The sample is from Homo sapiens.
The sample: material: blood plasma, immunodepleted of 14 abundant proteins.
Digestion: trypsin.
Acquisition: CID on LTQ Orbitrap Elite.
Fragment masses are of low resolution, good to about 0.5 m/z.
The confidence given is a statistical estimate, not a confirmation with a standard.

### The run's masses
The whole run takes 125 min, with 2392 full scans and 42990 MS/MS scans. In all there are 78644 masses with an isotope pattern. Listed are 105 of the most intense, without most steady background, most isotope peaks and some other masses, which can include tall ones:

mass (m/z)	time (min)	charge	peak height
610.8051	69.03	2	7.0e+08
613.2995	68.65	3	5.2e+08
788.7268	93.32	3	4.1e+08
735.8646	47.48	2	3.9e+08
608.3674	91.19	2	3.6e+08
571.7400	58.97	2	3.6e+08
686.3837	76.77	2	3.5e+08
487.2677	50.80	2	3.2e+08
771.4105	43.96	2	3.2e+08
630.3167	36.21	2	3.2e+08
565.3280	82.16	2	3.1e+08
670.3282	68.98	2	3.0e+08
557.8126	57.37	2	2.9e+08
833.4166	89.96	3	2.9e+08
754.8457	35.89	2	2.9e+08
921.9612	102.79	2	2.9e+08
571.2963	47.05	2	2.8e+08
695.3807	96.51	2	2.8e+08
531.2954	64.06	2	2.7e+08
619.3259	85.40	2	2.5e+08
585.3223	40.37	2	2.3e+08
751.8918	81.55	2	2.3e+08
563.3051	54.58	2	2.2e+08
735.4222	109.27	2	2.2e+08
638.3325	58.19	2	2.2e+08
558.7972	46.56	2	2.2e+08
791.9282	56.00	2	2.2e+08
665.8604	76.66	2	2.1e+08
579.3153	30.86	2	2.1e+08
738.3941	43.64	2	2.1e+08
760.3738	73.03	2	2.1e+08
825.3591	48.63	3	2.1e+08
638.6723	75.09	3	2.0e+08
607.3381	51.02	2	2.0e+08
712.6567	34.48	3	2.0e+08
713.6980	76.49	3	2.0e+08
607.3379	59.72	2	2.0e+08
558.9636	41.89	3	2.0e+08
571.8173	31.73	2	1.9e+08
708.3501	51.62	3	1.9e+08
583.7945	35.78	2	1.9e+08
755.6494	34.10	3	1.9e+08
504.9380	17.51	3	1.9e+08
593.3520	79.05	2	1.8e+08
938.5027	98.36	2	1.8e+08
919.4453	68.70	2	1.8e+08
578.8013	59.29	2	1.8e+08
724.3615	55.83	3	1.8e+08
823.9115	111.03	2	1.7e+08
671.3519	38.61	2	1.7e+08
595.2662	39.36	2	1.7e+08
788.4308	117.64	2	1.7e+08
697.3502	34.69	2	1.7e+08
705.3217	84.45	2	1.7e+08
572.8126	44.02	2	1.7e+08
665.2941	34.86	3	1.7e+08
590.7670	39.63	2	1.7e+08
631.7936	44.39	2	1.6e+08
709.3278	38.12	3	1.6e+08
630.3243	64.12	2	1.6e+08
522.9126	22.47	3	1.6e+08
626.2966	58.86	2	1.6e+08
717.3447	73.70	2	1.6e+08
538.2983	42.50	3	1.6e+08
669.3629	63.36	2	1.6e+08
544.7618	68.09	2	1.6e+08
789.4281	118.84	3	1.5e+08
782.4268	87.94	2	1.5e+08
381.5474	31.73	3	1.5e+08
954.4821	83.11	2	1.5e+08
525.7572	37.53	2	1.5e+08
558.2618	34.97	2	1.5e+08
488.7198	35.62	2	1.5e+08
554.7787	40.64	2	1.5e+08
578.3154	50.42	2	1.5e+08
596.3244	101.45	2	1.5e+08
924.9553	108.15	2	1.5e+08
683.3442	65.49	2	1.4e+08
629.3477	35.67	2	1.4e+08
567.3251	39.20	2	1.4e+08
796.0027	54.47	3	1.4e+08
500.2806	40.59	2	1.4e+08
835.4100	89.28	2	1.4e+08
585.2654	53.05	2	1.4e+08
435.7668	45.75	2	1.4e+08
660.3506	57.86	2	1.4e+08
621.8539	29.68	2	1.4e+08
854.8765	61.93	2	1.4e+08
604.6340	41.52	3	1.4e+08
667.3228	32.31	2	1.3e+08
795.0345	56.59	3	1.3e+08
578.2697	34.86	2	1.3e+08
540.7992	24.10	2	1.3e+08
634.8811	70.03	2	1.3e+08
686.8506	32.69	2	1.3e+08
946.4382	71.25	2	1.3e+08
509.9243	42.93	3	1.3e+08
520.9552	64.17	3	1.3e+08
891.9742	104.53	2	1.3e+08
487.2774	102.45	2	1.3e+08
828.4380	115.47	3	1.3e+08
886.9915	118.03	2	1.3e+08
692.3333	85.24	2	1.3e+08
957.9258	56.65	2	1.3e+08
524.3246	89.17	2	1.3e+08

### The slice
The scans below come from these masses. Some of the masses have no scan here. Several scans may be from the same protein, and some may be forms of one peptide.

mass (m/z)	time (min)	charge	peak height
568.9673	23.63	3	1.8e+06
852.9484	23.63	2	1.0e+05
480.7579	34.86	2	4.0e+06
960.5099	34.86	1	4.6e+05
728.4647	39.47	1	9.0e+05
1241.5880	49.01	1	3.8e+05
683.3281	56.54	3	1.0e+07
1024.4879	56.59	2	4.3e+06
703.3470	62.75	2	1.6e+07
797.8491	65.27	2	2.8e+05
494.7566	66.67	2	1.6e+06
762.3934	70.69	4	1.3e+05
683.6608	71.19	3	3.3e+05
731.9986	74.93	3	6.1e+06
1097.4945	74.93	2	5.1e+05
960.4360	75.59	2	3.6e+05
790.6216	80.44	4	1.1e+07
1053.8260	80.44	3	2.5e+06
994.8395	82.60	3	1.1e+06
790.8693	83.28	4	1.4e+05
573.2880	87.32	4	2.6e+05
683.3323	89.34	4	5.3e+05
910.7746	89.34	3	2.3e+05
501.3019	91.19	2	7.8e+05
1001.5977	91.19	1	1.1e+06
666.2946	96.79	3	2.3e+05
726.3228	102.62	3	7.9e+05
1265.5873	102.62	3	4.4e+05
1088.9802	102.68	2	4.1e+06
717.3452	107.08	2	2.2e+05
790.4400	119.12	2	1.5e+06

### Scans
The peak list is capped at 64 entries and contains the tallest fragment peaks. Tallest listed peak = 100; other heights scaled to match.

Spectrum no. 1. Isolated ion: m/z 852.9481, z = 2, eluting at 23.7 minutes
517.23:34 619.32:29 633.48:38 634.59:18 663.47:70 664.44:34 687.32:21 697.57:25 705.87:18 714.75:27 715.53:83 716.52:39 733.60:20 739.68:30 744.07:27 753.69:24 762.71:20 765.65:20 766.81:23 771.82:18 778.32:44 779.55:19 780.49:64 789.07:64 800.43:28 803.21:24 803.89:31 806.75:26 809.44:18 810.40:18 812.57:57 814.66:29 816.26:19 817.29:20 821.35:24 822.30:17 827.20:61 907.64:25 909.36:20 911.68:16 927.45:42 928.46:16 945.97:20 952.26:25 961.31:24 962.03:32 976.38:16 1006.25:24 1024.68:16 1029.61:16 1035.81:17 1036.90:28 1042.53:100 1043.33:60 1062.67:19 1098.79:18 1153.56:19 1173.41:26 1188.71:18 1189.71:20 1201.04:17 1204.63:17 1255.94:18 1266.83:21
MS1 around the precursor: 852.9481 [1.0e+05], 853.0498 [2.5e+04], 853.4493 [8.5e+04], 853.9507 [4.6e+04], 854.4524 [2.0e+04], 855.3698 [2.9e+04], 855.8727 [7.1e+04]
Leading candidate: RTASTPTPDDKLFQK (confidence 90%)
From: Carboxypeptidase N catalytic chain (CPN1, P15169)
Marked peaks:
b5+: 517.23
y5+: 663.47
y5+ iso1: 664.44
b7+: 715.53
b7+ iso1: 716.52
y6+: 778.32
b8+: 812.57
b9+: 927.45
b9+ iso1: 928.46
b10+: 1042.53
b11-NH3+: 1153.56
y10+: 1188.71

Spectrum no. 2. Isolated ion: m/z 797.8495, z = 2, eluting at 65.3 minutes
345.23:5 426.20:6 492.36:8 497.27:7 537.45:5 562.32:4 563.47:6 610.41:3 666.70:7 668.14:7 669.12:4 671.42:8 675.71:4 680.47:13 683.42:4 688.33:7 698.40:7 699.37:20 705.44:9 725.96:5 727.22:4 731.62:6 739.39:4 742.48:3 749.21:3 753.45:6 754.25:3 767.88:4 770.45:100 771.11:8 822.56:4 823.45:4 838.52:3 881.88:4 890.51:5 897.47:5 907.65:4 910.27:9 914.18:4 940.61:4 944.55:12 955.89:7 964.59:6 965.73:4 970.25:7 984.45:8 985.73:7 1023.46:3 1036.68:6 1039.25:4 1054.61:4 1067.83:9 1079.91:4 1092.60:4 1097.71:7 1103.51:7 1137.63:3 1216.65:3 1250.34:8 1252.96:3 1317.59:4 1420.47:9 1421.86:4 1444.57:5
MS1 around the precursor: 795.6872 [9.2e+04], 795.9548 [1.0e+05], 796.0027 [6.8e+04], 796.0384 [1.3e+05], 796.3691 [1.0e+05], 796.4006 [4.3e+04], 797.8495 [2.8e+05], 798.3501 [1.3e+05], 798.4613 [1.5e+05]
Leading candidate: [+27.9949]-QDAC[+57.0215]QGDSGGVFAVR (confidence 40%)
From: Complement C1r subcomponent (C1R, P00736), if the peptide is right
Marked peaks:
y3+: 345.23
y4+: 492.36
y7+: 705.44
y9+: 907.65
y10+: 964.59
y10+ iso1: 965.73
y11+: 1092.60
b11+: 1103.51
b12+: 1250.34
b14+: 1420.47

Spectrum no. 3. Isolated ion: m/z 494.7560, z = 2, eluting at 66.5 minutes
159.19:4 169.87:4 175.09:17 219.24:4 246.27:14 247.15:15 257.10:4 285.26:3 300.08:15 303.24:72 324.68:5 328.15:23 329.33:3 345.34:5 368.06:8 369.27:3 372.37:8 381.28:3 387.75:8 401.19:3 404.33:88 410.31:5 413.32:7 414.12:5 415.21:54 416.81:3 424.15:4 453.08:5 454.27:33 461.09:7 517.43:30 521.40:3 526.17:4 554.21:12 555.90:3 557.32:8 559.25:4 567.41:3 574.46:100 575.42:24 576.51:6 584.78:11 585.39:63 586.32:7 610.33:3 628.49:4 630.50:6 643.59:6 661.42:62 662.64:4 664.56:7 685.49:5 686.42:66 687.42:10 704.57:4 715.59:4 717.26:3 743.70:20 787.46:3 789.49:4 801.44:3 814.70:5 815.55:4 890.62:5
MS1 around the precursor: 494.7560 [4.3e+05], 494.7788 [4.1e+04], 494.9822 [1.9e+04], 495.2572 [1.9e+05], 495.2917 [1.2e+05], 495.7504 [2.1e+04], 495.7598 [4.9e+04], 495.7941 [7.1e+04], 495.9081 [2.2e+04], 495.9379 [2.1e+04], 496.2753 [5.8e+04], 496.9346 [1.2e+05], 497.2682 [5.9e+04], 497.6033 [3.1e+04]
Leading candidate: [+27.9949]-ADLSGITGAR (confidence 90%)
From: Alpha-1-antichymotrypsin (SERPINA3, P01011)
Marked peaks:
y1+: 175.09
y2+: 246.27
y3-H2O+: 285.26
y3+: 303.24
b3+: 328.15
y8++: 387.75
y4+: 404.33
b4+: 415.21
b5-H2O+: 454.27
y5+: 517.43
y6-NH3+ or a6+: 557.32
b6-H2O+: 567.41
y6+: 574.46
y6+ iso1: 575.42
b6+: 585.39
b6+ iso1: 586.32
y7+: 661.42
b7+: 686.42
b7+ iso1: 687.42

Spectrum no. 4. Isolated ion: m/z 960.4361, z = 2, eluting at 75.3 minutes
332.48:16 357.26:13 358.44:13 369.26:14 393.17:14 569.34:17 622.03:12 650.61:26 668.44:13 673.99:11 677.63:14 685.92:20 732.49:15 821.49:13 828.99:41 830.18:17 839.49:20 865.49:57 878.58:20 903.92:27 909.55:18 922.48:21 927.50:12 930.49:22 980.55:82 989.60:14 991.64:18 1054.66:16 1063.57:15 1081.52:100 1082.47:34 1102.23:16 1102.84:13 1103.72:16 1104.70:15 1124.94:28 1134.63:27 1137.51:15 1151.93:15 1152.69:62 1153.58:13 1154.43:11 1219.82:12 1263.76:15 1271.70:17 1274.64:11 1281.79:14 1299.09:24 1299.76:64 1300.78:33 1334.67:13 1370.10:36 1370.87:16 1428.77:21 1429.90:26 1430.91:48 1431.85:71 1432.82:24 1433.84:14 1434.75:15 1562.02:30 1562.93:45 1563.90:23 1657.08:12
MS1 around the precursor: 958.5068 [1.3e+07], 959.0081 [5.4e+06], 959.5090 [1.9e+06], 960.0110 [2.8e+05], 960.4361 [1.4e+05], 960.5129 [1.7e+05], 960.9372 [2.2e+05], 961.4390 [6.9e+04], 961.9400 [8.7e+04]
Leading candidate: LYGSEAFATDFQDS[+27.9949]AAAK (confidence 30%)
From: Alpha-1-antichymotrypsin (SERPINA3, P01011), if the peptide is right
Marked peaks:
a4+: 393.17
y12++: 650.61
y13++: 685.92
b8-H2O+: 821.49
b8+: 839.49
y8+: 865.49
y17++: 903.92
b9-H2O+: 922.48
y9+: 980.55
y10-H2O+: 1063.57
y10+: 1081.52
y10+ iso1: 1082.47
y11-H2O+: 1134.63
y11+: 1152.69
y11+ iso1: 1153.58
y12+: 1299.76
y12+ iso1: 1300.78
b13-NH3+: 1428.77

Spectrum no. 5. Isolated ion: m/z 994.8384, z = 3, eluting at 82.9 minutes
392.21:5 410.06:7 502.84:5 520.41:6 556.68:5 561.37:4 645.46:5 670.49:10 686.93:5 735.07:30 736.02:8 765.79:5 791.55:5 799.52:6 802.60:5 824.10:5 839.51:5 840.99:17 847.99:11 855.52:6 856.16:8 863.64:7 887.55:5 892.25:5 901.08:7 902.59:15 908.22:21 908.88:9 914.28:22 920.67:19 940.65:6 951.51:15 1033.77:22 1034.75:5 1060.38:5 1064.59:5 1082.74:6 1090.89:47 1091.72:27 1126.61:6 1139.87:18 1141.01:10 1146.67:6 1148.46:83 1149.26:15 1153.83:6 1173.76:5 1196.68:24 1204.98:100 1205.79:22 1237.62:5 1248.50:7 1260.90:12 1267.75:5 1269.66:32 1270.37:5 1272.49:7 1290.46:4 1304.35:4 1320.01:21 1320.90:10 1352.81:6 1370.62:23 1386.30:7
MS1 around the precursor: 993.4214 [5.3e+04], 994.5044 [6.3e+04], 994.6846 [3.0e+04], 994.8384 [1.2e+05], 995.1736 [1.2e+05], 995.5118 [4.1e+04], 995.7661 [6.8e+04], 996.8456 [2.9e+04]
Leading candidate: ELTTEIDNNIEQ[+0.9840]ISSYKSEITELRR (confidence 45%); else ELTTEIDN[+0.9840]NIEQISSYKSEITELRR (confidence 25%); else ELTTEIDNN[+0.9840]IEQISSYKSEITELRR (confidence 10%)
Localization is not certain.
From: Keratin, type I cytoskeletal 10 (KRT10, P13645) (or a close relative), a common contaminant, if the peptide is right
Marked peaks (best match):
y12++: 735.07
y13++: 791.55
y14++: 856.16
y23+++: 914.28
y15++: 920.67
b18++ or y17++: 1033.77
y18++: 1090.89
b10-NH3+: 1126.61
y19++: 1148.46
y20++: 1204.98
y21-H2O++ or b22-H2O++: 1260.90
y21++: 1269.66
b11+: 1272.49
y22++: 1320.01
y23++: 1370.62

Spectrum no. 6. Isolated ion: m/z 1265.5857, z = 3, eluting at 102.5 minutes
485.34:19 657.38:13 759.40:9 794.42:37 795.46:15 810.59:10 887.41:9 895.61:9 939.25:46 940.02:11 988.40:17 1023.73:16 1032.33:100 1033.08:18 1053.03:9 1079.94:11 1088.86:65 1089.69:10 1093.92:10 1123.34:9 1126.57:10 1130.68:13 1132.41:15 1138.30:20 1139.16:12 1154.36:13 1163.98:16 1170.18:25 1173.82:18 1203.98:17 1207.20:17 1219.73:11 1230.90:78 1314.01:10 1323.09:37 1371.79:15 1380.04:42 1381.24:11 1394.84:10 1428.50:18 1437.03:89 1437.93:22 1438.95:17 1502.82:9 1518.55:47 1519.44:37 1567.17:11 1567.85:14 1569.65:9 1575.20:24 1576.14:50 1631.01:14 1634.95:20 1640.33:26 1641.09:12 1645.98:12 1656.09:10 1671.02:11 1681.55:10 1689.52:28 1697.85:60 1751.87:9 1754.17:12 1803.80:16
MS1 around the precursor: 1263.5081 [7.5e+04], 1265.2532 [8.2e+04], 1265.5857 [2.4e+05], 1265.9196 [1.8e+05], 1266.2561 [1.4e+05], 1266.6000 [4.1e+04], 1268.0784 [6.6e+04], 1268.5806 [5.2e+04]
Leading candidate: GMVLDENYNNLAN[+0.9840]AVISVSGINHDVTSGDHGDYFR (confidence 35%); else GMVLDENYNNLANAVISVSGIN[+0.9840]HDVTSGDHGDYFR (confidence 35%); else GMVLDENYNN[+0.9840]LANAVISVSGINHDVTSGDHGDYFR (confidence 5%)
Localization is not certain.
From: Carboxypeptidase N catalytic chain (CPN1, P15169), if the peptide is right
Marked peaks (best match):
y3+: 485.34
y5+: 657.38
b7+: 759.40
y6+: 794.42
y6+ iso1: 795.46
y14++ or b15++: 810.59
y16++: 895.61
y17++: 939.25
y18++: 988.40
b20++ or y19++: 1032.33
b21++ or y20++: 1088.86
y30+++: 1093.92
b10-H2O+ or y31+++: 1132.41
y21++: 1138.30
y10+: 1154.36
y32+++: 1170.18
y22++: 1173.82
y23++: 1230.90
y25++: 1323.09
y26++: 1380.04
y27++: 1437.03
y28++: 1518.55
b30++: 1569.65
y29++: 1576.14
y30++: 1640.33
b32++: 1656.09
y31++: 1697.85
y32++: 1754.17
y33++: 1803.80

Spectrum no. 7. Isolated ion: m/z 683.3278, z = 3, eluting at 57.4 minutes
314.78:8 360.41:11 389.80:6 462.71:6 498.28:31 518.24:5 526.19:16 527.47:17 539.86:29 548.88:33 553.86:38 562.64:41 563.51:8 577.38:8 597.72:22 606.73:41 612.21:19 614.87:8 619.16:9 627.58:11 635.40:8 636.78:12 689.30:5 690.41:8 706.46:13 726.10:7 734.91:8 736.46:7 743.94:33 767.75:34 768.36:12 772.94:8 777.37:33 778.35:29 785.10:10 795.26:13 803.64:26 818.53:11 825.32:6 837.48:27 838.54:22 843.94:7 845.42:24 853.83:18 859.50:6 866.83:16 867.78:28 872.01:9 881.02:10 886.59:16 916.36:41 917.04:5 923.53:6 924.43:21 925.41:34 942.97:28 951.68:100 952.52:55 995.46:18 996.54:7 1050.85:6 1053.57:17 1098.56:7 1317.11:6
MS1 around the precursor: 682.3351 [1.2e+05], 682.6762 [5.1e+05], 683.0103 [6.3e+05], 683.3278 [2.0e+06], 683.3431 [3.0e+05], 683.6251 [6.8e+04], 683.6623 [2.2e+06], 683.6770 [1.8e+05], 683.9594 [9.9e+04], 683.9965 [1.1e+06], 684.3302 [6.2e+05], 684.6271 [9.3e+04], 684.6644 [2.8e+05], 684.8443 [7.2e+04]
Leading candidate: RLYGSEAFATDFQDSAAAK (confidence 99%)
From: Alpha-1-antichymotrypsin (SERPINA3, P01011)
Marked peaks:
y4+: 360.41
b8++: 462.71
b9++: 498.28
y10-H2O++: 518.24
y10++: 527.47
b10-H2O++: 539.86
b10++: 548.88
y11++: 562.64
b5+: 577.38
b11++: 606.73
y12++: 636.78
b6-NH3+: 689.30
y7+: 690.41
b6+: 706.46
b13-H2O++: 734.91
y14++: 736.46
b13++: 743.94
b7+: 777.37
y8+: 837.48
b17++: 916.36
b8+: 924.43
b18++: 951.68
b9+: 995.46
b9+ iso1: 996.54
y10+: 1053.57

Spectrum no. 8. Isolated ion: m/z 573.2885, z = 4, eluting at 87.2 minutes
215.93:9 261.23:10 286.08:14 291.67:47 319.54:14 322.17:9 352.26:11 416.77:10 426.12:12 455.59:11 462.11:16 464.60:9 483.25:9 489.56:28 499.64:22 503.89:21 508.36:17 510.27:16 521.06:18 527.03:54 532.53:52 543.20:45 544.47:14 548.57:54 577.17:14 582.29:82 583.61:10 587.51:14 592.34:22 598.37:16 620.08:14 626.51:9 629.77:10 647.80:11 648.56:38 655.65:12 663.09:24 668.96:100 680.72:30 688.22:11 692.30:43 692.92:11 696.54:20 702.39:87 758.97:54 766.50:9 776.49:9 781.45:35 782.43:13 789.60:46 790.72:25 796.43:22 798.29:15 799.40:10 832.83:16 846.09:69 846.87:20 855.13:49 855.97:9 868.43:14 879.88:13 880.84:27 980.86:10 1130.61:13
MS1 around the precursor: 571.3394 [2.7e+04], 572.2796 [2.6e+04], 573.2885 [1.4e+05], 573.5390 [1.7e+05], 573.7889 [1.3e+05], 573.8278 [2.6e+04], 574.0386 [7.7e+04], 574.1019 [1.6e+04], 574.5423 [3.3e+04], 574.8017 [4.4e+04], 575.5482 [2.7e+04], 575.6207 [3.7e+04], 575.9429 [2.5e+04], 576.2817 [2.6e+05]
Leading candidate: WVM[+15.9949]VPM[+15.9949]MSLHHLTIPYFR (confidence 60%); else WVM[+15.9949]VPMM[+15.9949]SLHHLTIPYFR (confidence 35%)
Localization is not certain.
From: Alpha-1-antichymotrypsin (SERPINA3, P01011)
Marked peaks (best match):
b2+: 286.08
y4++: 291.67
y2+: 322.17
y11+++: 462.11
y4+: 582.29
y9++: 592.34
y16+++: 668.96
y11++: 692.30
y17+++: 702.39
b6+: 776.49
b13-H2O++: 789.60
y6+: 796.43
b13++: 798.29
b14-H2O++: 846.09
b14++: 855.13
y14++: 879.88

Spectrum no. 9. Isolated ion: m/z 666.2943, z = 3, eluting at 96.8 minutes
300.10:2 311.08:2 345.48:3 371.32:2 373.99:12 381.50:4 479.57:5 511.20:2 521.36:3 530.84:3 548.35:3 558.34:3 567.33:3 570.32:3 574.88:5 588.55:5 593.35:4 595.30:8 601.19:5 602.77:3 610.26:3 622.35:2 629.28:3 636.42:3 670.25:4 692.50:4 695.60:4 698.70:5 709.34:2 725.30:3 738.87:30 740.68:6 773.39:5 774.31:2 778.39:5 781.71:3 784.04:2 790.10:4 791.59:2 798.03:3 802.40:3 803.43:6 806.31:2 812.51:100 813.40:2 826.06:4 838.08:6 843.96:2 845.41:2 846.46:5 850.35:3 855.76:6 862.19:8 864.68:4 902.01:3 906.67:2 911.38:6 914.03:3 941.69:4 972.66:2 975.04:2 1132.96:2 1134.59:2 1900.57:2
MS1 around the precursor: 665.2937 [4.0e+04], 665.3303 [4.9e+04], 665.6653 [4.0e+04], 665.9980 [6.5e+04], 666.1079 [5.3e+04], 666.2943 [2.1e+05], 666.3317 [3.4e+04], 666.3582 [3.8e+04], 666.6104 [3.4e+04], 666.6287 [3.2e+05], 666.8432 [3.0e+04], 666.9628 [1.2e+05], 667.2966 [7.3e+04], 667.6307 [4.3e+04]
Leading candidate: [+27.9949]-MDVFSQNMFC[+57.0215]AGHPSLK (confidence 35%)
From: Complement C1r subcomponent (C1R, P00736), if the peptide is right
Marked peaks:
b3+: 373.99
b4+: 521.36
y12++: 695.60
y7+: 709.34
y13++: 738.87
y14++: 812.51
b14++: 826.06
b7+: 850.35
y15++: 862.19

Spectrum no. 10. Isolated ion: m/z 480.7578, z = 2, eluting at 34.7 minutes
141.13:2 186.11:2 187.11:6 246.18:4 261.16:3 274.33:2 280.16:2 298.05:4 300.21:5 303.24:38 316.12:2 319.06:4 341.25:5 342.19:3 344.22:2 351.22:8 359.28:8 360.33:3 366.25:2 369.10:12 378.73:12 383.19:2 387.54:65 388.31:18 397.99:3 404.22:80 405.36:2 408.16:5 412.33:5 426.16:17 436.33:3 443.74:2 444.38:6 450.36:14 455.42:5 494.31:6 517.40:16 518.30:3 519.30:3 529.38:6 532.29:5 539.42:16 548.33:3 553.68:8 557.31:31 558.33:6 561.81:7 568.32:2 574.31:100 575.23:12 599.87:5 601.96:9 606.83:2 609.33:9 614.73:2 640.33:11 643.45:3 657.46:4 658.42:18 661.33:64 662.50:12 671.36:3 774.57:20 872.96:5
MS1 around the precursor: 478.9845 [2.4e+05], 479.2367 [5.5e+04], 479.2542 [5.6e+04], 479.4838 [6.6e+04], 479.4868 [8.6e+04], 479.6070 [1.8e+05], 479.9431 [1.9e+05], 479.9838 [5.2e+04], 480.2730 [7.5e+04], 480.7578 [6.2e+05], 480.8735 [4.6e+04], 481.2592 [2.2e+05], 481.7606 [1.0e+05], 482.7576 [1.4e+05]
Relative to scan 3, the neutral mass is about 28.00 Da lighter. Shared peaks include that scan's y2+, y3+, y4+, y5+, y6+ and y7+. Shifted by that mass: that scan's b3+ to 300.21, b6+ to 557.31, b7+ to 658.42.
Leading candidate: ADLSGITGAR (confidence 99%)
From: Alpha-1-antichymotrypsin (SERPINA3, P01011)
Marked peaks:
b2+: 187.11
y2+: 246.18
b3+: 300.21
y3+: 303.24
a4+: 359.28
b4-H2O+: 369.10
b4+ or y8++: 387.54
y4+: 404.22
y4+ iso1: 405.36
b5-H2O+: 426.16
b5+: 444.38
y5+: 517.40
y5+ iso1: 518.30
b6-H2O+: 539.42
b6+: 557.31
b6+ iso1: 558.33
y6+: 574.31
y6+ iso1: 575.23
b7-H2O+: 640.33
y7-H2O+: 643.45
b7+: 658.42
y7+: 661.33
y7+ iso1: 662.50
y8+: 774.57

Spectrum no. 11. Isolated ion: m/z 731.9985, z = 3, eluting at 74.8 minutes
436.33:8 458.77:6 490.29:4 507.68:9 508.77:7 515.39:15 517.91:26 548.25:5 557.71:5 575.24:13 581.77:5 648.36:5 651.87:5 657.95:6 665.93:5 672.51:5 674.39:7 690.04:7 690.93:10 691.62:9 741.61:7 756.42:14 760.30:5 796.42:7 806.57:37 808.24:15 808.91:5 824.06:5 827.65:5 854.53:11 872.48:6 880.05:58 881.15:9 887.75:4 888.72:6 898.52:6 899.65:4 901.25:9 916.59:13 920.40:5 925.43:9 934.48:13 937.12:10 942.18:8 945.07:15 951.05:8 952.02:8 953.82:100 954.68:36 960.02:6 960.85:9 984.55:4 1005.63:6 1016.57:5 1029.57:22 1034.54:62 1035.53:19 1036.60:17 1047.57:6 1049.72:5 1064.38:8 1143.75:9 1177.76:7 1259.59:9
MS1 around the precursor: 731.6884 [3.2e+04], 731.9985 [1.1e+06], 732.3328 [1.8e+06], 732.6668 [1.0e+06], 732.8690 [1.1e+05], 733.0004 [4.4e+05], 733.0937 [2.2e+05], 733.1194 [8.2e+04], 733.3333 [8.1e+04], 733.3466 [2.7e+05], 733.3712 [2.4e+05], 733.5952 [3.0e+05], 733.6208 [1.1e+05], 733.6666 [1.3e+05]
Leading candidate: C[+57.0215]QFFTYSLLPEDC[+57.0215]KEEK (confidence 99%)
From: Plasma kallikrein (KLKB1, P03952)
Marked peaks:
b3+: 436.33
b8-H2O++ or y4-H2O+: 515.39
y8++: 517.91
y11++: 674.39
y13++: 806.57
y6+: 808.24
y14++: 880.05
y7-NH3+: 920.40
b7+: 934.48
y15++: 953.82
b15++: 960.02
y8+: 1034.54
y8+ iso1: 1035.53
b8+: 1047.57

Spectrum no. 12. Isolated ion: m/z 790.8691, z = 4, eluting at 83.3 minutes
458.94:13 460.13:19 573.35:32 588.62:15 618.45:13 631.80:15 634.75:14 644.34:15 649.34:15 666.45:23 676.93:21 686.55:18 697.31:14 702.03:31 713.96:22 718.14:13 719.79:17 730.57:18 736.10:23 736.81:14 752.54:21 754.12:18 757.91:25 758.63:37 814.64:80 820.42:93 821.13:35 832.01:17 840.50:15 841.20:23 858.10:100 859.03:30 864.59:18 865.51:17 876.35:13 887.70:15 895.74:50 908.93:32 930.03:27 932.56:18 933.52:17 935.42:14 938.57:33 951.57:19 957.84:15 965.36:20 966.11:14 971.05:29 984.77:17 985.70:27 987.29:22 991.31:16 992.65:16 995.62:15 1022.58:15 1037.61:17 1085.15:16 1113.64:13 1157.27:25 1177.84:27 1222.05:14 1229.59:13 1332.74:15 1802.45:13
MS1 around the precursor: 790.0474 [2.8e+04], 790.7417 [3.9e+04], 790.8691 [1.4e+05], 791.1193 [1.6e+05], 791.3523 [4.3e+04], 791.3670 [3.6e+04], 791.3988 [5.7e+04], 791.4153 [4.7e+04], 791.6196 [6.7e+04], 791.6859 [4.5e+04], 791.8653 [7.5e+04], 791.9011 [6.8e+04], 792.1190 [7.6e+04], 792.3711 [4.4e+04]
Leading candidate: QGYQLIEGN[+0.9840]QVLHSFTAVC[+57.0215]QDDGTWHR (confidence 50%); else QGYQLIEGNQ[+0.9840]VLHSFTAVC[+57.0215]QDDGTWHR (confidence 15%); else QGYQLIEGNQVLHSFTAVC[+57.0215]Q[+0.9840]DDGTWHR (confidence 10%); else QGYQLIEGNQVLHSFTAVC[+57.0215]QDDGTWHR picked at isotope +1 (confidence 5%)
From: Complement C1r subcomponent (C1R, P00736), if the peptide is right
Marked peaks (best match):
b4-NH3+: 460.13
b5-NH3+: 573.35
y16+++: 644.34
y18+++: 719.79
y21+++: 820.42
y14++: 840.50
y22+++ or b15++: 858.10
y23+++: 895.74
y15++ or b16++: 908.93
b17-H2O++: 935.42
y24+++: 938.57
y16++: 965.36
y25+++: 992.65
y21++: 1229.59

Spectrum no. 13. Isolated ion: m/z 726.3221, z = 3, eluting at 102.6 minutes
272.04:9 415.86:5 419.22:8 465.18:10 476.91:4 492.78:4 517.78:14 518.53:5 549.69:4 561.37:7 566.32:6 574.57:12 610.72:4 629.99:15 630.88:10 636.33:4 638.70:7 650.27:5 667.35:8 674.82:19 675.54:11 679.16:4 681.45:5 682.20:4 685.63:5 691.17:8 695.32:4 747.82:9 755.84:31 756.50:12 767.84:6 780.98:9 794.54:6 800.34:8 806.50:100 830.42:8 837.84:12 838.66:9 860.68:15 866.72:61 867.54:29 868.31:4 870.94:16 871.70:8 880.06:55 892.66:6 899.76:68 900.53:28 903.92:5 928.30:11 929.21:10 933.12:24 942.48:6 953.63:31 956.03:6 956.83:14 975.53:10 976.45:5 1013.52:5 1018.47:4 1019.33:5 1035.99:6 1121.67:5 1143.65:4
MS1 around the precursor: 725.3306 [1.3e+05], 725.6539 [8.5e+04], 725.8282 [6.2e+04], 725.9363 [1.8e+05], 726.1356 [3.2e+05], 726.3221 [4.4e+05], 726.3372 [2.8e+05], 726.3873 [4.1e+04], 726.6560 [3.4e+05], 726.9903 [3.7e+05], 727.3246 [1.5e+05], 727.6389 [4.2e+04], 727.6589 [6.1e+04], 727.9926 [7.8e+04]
Against scan 11, this peptide measures about 17.03 Da lighter. Recurring here: that scan's y8++, y11++, y13++, y14++ and y15++. Moved by the same mass: that scan's b3+ to 419.22.
Leading candidate: C[+57.0215]Q[-17.0265]FFTYSLLPEDC[+57.0215]KEEK (confidence 90%)
From: Plasma kallikrein (KLKB1, P03952)
Marked peaks:
b2+: 272.04
b3+: 419.22
y8++: 517.78
b4+: 566.32
y9++: 574.57
b5-NH3+: 650.27
b5+: 667.35
y11++: 674.82
y12++: 755.84
y13++: 806.50
b6+: 830.42
y14-H2O++: 870.94
y14++: 880.06
y15++: 953.63
b9+: 1143.65

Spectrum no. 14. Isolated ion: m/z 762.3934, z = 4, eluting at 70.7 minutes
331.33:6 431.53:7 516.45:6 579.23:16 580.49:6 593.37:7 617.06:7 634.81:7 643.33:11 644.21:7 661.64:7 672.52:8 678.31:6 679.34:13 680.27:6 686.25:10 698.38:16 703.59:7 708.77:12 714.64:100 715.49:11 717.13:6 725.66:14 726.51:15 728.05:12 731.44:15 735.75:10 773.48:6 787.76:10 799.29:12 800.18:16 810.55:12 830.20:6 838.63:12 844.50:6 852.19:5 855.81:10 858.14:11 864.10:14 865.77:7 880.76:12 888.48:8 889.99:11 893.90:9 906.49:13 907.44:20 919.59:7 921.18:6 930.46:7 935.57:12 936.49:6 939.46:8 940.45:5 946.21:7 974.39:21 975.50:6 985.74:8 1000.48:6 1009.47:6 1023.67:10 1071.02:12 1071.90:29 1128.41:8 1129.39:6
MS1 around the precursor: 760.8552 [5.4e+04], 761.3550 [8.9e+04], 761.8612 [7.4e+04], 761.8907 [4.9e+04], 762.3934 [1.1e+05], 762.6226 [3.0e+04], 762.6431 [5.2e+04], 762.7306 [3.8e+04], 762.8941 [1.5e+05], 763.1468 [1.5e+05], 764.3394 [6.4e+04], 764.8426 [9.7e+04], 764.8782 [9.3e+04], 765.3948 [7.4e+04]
Leading candidate: IHILPSMNPD[-18.0106]GYEVAAAQGPNKPGYLVGR (confidence 30%); else IHILPSMNPDGYE[-18.0106]VAAAQGPNKPGYLVGR (confidence 10%)
Localization is not certain.
From: Carboxypeptidase N catalytic chain (CPN1, P15169), if the peptide is right
Marked peaks (best match):
b11++ or y11++: 579.23
b6-H2O+ or y12++: 643.33
y14++ or y21+++: 714.64
b13++: 725.66
y16++: 799.29
b15++: 810.55
y17++: 864.10
b8-H2O+: 888.48
b8+: 906.49
b27+++: 939.46
y19++ or b19++: 974.39
y22++: 1128.41

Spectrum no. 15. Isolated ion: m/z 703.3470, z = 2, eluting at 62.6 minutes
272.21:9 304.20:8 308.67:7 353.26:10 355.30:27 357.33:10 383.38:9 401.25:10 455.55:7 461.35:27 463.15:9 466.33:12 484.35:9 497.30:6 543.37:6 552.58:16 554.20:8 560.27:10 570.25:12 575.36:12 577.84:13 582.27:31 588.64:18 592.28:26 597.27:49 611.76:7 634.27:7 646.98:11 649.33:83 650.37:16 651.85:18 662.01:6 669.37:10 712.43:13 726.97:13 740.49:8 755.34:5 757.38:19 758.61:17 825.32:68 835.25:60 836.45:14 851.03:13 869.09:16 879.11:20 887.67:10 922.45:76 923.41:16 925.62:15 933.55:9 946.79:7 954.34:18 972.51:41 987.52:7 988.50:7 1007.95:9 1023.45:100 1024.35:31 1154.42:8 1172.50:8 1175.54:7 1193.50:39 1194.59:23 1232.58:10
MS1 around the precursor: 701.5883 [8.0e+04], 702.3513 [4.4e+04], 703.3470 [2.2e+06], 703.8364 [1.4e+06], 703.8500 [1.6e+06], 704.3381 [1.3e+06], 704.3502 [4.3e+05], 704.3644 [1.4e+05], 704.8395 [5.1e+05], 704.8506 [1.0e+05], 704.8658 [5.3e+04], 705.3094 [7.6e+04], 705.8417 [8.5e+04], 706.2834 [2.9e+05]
Leading candidate: LVGITSWGEGC[+57.0215]AR (confidence 99%)
From: Plasma kallikrein (KLKB1, P03952)
Marked peaks:
a4+: 355.30
b4+: 383.38
y4+: 463.15
b5-H2O+: 466.33
b5+: 484.35
a6+: 543.37
y5+: 592.28
y11++: 597.27
y12++: 646.98
y6+: 649.33
y6+ iso1: 650.37
b7+: 757.38
y7+: 835.25
y8+: 922.45
y8+ iso1: 923.41
b9-H2O+: 925.62
y9+: 1023.45
y9+ iso1: 1024.35
y11-H2O+: 1175.54
y11+: 1193.50
y11+ iso1: 1194.59

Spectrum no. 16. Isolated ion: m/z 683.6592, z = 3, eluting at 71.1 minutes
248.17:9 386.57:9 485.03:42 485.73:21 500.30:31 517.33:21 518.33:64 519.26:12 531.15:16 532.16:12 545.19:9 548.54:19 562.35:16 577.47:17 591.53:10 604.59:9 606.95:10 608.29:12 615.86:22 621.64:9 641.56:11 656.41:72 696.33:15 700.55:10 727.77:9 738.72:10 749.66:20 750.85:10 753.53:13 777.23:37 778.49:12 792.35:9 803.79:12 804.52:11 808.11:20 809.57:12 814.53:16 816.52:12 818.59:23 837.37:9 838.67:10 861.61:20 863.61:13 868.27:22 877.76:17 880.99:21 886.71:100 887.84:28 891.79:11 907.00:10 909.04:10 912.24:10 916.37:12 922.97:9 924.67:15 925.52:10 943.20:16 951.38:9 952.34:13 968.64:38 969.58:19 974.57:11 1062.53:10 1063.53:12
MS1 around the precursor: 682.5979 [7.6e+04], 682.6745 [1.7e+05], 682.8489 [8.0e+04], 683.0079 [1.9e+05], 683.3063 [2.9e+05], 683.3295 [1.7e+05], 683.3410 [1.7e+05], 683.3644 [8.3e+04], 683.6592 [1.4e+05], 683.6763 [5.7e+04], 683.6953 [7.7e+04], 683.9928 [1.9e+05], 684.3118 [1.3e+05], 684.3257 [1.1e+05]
Leading candidate: RLYGSEAFATDFQDSAAAK picked at isotope +1 (confidence 25%); else R[+0.9840]LYGSEAFATDFQDSAAAK (confidence 15%)
The 1 Da shift has two readings: isotope or deamidation.
From: Alpha-1-antichymotrypsin (SERPINA3, P01011), if the peptide is right
Marked peaks (best match):
y10-H2O++: 518.33
y6+: 562.35
b5+: 577.47
b7+: 777.23
y8+: 837.37
b8+: 924.67
b8+ iso1: 925.52
y9+: 952.34

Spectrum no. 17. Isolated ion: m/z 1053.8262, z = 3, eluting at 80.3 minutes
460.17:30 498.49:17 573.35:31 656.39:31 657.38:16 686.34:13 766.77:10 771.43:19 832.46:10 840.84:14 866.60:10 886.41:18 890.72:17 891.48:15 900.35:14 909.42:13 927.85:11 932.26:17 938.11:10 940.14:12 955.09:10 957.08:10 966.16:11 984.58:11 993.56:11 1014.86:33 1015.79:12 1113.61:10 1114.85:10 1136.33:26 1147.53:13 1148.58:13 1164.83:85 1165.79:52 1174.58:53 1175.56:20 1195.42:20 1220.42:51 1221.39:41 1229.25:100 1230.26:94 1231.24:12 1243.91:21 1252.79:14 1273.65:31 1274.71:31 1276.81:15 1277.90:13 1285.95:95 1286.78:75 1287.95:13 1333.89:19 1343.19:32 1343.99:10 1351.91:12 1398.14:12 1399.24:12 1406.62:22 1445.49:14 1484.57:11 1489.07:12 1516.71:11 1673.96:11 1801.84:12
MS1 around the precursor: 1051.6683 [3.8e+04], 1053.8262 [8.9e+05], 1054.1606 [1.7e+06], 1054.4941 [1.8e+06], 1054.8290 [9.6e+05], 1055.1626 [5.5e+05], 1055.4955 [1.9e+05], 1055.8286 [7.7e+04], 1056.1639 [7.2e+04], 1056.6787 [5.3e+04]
Leading candidate: QGYQLIEGNQVLHSFTAVC[+57.0215]QDDGTWHR (confidence 99%)
From: Complement C1r subcomponent (C1R, P00736)
Marked peaks:
y3+: 498.49
b5-NH3+: 573.35
y5+: 656.39
y5+ iso1: 657.38
b6-NH3+: 686.34
y6+: 771.43
b7+: 832.46
y14++: 840.84
y7+: 886.41
y24+++: 938.11
b18-H2O++: 984.58
b18++: 993.56
y17++: 1014.86
b10-H2O+: 1113.61
y19++: 1136.33
y20++: 1164.83
y9+: 1174.58
y9+ iso1: 1175.56
b21++: 1195.42
y21++: 1229.25
b22++: 1252.79
y10+: 1273.65
y10+ iso1: 1274.71
y22-H2O++: 1276.81
y22++: 1285.95
y24++: 1406.62

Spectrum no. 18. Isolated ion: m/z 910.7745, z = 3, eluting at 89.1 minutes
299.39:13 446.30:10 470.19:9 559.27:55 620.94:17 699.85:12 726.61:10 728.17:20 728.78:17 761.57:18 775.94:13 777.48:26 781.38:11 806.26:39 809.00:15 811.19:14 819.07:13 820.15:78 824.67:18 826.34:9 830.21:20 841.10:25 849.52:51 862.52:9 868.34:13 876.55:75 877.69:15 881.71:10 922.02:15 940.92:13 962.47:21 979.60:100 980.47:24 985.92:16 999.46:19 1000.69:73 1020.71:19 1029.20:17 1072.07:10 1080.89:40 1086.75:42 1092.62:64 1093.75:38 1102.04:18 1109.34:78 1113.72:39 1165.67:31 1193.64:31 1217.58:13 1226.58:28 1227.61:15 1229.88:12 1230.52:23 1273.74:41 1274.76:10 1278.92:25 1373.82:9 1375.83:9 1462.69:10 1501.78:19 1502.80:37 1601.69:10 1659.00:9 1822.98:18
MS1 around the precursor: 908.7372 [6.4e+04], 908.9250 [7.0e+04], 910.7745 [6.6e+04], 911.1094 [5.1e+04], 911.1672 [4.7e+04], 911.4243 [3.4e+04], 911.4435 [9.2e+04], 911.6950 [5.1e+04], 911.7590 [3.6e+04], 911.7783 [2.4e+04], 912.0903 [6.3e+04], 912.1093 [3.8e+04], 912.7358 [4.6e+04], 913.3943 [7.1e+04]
Leading candidate: ALSEIGC[+57.0215]HMNIFQHLAFSDVDVAR (confidence 99%)
From: Plasma kallikrein (KLKB1, P03952)
Marked peaks:
y5+: 559.27
y7+: 761.57
y20+++: 777.48
b14-H2O++: 811.19
b14++: 820.15
y22+++: 849.52
b8+: 868.34
b15++: 876.55
y9-NH3+: 962.47
y9+: 979.60
y9+ iso1: 980.47
b17++: 985.92
b9+: 999.46
y17++: 1000.69
b18++: 1029.20
y18++: 1080.89
b19++: 1086.75
y10+: 1092.62
y10+ iso1: 1093.75
y19++: 1109.34
b10+: 1113.72
y20++: 1165.67
b21++: 1193.64
b11+: 1226.58
b11+ iso1: 1227.61
y21++: 1230.52
y22++: 1273.74
b23++: 1278.92
b12+: 1373.82
b13+: 1501.78
b16+: 1822.98

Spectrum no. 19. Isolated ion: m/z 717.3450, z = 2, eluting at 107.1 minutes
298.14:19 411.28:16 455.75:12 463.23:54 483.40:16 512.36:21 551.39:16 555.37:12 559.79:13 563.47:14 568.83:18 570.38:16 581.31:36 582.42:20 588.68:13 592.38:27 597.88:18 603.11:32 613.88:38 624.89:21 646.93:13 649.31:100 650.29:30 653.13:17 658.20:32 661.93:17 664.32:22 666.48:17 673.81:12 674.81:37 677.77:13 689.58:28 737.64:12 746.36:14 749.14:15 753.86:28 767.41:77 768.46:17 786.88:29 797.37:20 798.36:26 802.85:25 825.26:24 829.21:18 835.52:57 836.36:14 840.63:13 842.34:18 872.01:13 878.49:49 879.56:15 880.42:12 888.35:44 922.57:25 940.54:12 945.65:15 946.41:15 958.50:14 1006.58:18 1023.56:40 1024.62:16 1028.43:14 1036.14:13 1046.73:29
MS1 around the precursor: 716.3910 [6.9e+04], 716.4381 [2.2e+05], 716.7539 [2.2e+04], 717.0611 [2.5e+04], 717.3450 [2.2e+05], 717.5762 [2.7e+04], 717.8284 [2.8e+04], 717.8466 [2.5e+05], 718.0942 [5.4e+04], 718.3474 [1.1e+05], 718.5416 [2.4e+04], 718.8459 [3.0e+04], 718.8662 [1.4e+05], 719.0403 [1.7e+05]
Relative to scan 15, this peptide measures about 28.00 Da heavier. Recurring here: that scan's y4+, y5+, y6+, y7+, y8+, y9+ and y12++. Moved by the same mass: scan 15's b4+ to 411.28, b5+ to 512.36.
Leading candidate: [+27.9949]-LVGITSWGEGC[+57.0215]AR (confidence 90%)
From: Plasma kallikrein (KLKB1, P03952)
Marked peaks:
b3+: 298.14
b4+: 411.28
y4+: 463.23
b5+: 512.36
y10++: 568.83
y5+: 592.38
y12++: 646.93
y6+: 649.31
y6+ iso1: 650.29
y7+: 835.52
y7+ iso1: 836.36
y8+: 922.57
y9+: 1023.56
y9+ iso1: 1024.62
b10+: 1028.43

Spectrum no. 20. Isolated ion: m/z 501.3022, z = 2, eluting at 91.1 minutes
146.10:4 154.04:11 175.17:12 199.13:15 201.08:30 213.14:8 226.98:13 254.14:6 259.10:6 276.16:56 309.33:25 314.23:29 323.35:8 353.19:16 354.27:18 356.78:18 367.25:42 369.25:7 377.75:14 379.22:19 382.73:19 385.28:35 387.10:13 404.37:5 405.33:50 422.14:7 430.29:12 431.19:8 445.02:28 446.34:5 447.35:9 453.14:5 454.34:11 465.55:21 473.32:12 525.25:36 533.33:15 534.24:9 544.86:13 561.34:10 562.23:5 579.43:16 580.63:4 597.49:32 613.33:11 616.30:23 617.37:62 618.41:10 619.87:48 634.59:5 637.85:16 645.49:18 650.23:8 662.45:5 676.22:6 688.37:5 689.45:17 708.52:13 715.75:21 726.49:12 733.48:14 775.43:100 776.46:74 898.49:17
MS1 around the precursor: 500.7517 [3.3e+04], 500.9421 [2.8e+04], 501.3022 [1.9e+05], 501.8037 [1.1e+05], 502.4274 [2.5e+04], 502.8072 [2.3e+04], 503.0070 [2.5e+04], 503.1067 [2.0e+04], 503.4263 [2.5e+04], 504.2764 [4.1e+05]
Leading candidate: LLSALVETR (confidence 99%)
From: Alpha-1-antichymotrypsin (SERPINA3, P01011)
Marked peaks:
y1+: 175.17
a2+: 199.13
y2-NH3+: 259.10
y2+: 276.16
y5++: 309.33
b3+: 314.23
b4-H2O+: 367.25
b4+: 385.28
y3+: 405.33
y8++: 445.02
b6-H2O+: 579.43
b6+: 597.49
y5+: 617.37
y5+ iso1: 618.41
y6+: 688.37
b7-H2O+: 708.52
b7+: 726.49
y7+: 775.43

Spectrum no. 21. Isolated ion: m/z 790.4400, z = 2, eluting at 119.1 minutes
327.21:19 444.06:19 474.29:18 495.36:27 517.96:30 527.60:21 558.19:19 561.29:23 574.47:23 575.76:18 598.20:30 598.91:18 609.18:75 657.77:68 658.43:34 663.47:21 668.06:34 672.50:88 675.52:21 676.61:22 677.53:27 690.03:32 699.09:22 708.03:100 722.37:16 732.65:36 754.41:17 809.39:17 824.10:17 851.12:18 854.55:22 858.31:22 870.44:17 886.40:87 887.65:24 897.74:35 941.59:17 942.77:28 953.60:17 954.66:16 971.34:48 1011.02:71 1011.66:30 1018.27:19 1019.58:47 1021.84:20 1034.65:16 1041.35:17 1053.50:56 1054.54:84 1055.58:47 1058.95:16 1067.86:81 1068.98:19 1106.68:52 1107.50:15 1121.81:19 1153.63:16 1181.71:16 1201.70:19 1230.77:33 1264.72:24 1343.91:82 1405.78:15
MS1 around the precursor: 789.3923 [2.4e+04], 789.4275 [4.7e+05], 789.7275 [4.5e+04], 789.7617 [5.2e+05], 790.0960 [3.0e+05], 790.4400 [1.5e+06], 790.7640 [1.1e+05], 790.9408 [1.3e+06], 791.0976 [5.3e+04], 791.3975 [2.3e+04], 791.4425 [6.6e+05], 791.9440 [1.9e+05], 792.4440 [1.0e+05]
Leading candidate: NVIFSPLSISTALAF (confidence 99%)
From: Alpha-1-antichymotrypsin (SERPINA3, P01011)
Marked peaks:
b3+: 327.21
b4+: 474.29
b5+: 561.29
y6+: 609.18
b6+: 658.43
y7+: 722.37
b7-NH3+: 754.41
y8+: 809.39
b9-H2O+: 953.60
y10+: 1019.58
y11+: 1106.68
y11+ iso1: 1107.50
b12+: 1230.77
b13+: 1343.91

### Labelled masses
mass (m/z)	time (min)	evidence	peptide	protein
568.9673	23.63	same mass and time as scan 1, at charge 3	RTASTPTPDDKLFQK	CPN1
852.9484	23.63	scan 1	RTASTPTPDDKLFQK	CPN1
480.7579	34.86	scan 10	ADLSGITGAR	SERPINA3
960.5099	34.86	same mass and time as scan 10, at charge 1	ADLSGITGAR	SERPINA3
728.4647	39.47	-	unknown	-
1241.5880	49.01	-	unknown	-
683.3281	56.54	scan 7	RLYGSEAFATDFQDSAAAK	SERPINA3
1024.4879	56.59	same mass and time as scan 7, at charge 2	RLYGSEAFATDFQDSAAAK	SERPINA3
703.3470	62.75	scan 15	LVGITSWGEGC[+57.0215]AR	KLKB1
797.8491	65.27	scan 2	[+27.9949]-QDAC[+57.0215]QGDSGGVFAVR (only a guess)	C1R, if the peptide is right
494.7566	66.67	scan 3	[+27.9949]-ADLSGITGAR	SERPINA3
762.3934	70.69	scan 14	IHILPSMNPD[-18.0106]GYEVAAAQGPNKPGYLVGR (only a guess)	CPN1, if the peptide is right
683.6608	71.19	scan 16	RLYGSEAFATDFQDSAAAK picked at isotope +1 (only a guess)	SERPINA3, if the peptide is right
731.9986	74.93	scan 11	C[+57.0215]QFFTYSLLPEDC[+57.0215]KEEK	KLKB1
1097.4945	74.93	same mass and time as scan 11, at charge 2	C[+57.0215]QFFTYSLLPEDC[+57.0215]KEEK	KLKB1
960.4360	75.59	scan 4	LYGSEAFATDFQDS[+27.9949]AAAK (only a guess)	SERPINA3, if the peptide is right
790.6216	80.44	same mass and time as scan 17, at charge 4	QGYQLIEGNQVLHSFTAVC[+57.0215]QDDGTWHR	C1R
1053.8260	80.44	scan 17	QGYQLIEGNQVLHSFTAVC[+57.0215]QDDGTWHR	C1R
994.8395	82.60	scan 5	ELTTEIDNNIEQ[+0.9840]ISSYKSEITELRR (only a guess)	KRT10 (or a close relative), a contaminant, if the peptide is right
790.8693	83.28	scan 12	QGYQLIEGN[+0.9840]QVLHSFTAVC[+57.0215]QDDGTWHR (only a guess)	C1R, if the peptide is right
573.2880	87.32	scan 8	WVM[+15.9949]VPM[+15.9949]MSLHHLTIPYFR (site uncertain)	SERPINA3
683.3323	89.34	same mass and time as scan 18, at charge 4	ALSEIGC[+57.0215]HMNIFQHLAFSDVDVAR	KLKB1
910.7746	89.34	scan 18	ALSEIGC[+57.0215]HMNIFQHLAFSDVDVAR	KLKB1
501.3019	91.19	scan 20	LLSALVETR	SERPINA3
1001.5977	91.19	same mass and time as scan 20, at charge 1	LLSALVETR	SERPINA3
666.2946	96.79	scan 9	[+27.9949]-MDVFSQNMFC[+57.0215]AGHPSLK (only a guess)	C1R, if the peptide is right
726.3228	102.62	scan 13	C[+57.0215]Q[-17.0265]FFTYSLLPEDC[+57.0215]KEEK	KLKB1
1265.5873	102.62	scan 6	GMVLDENYNNLAN[+0.9840]AVISVSGINHDVTSGDHGDYFR (only a guess)	CPN1, if the peptide is right
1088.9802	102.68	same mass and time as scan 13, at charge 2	C[+57.0215]Q[-17.0265]FFTYSLLPEDC[+57.0215]KEEK	KLKB1
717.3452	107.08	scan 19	[+27.9949]-LVGITSWGEGC[+57.0215]AR	KLKB1
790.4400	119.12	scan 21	NVIFSPLSISTALAF	SERPINA3

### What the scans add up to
- Scans 3, 7, 8, 10, 20 and 21: 5 peptides of Alpha-1-antichymotrypsin (SERPINA3, P01011). These scans cover residues 72-86, 159-177, 238-255, 341-350 and 382-390 of its 423 residues. Scans 4 and 16 may belong here too.
- Scans 11, 13, 15, 18 and 19: 3 peptides of Plasma kallikrein (KLKB1, P03952). These scans cover residues 195-218, 328-344 and 592-604 of its 638 residues.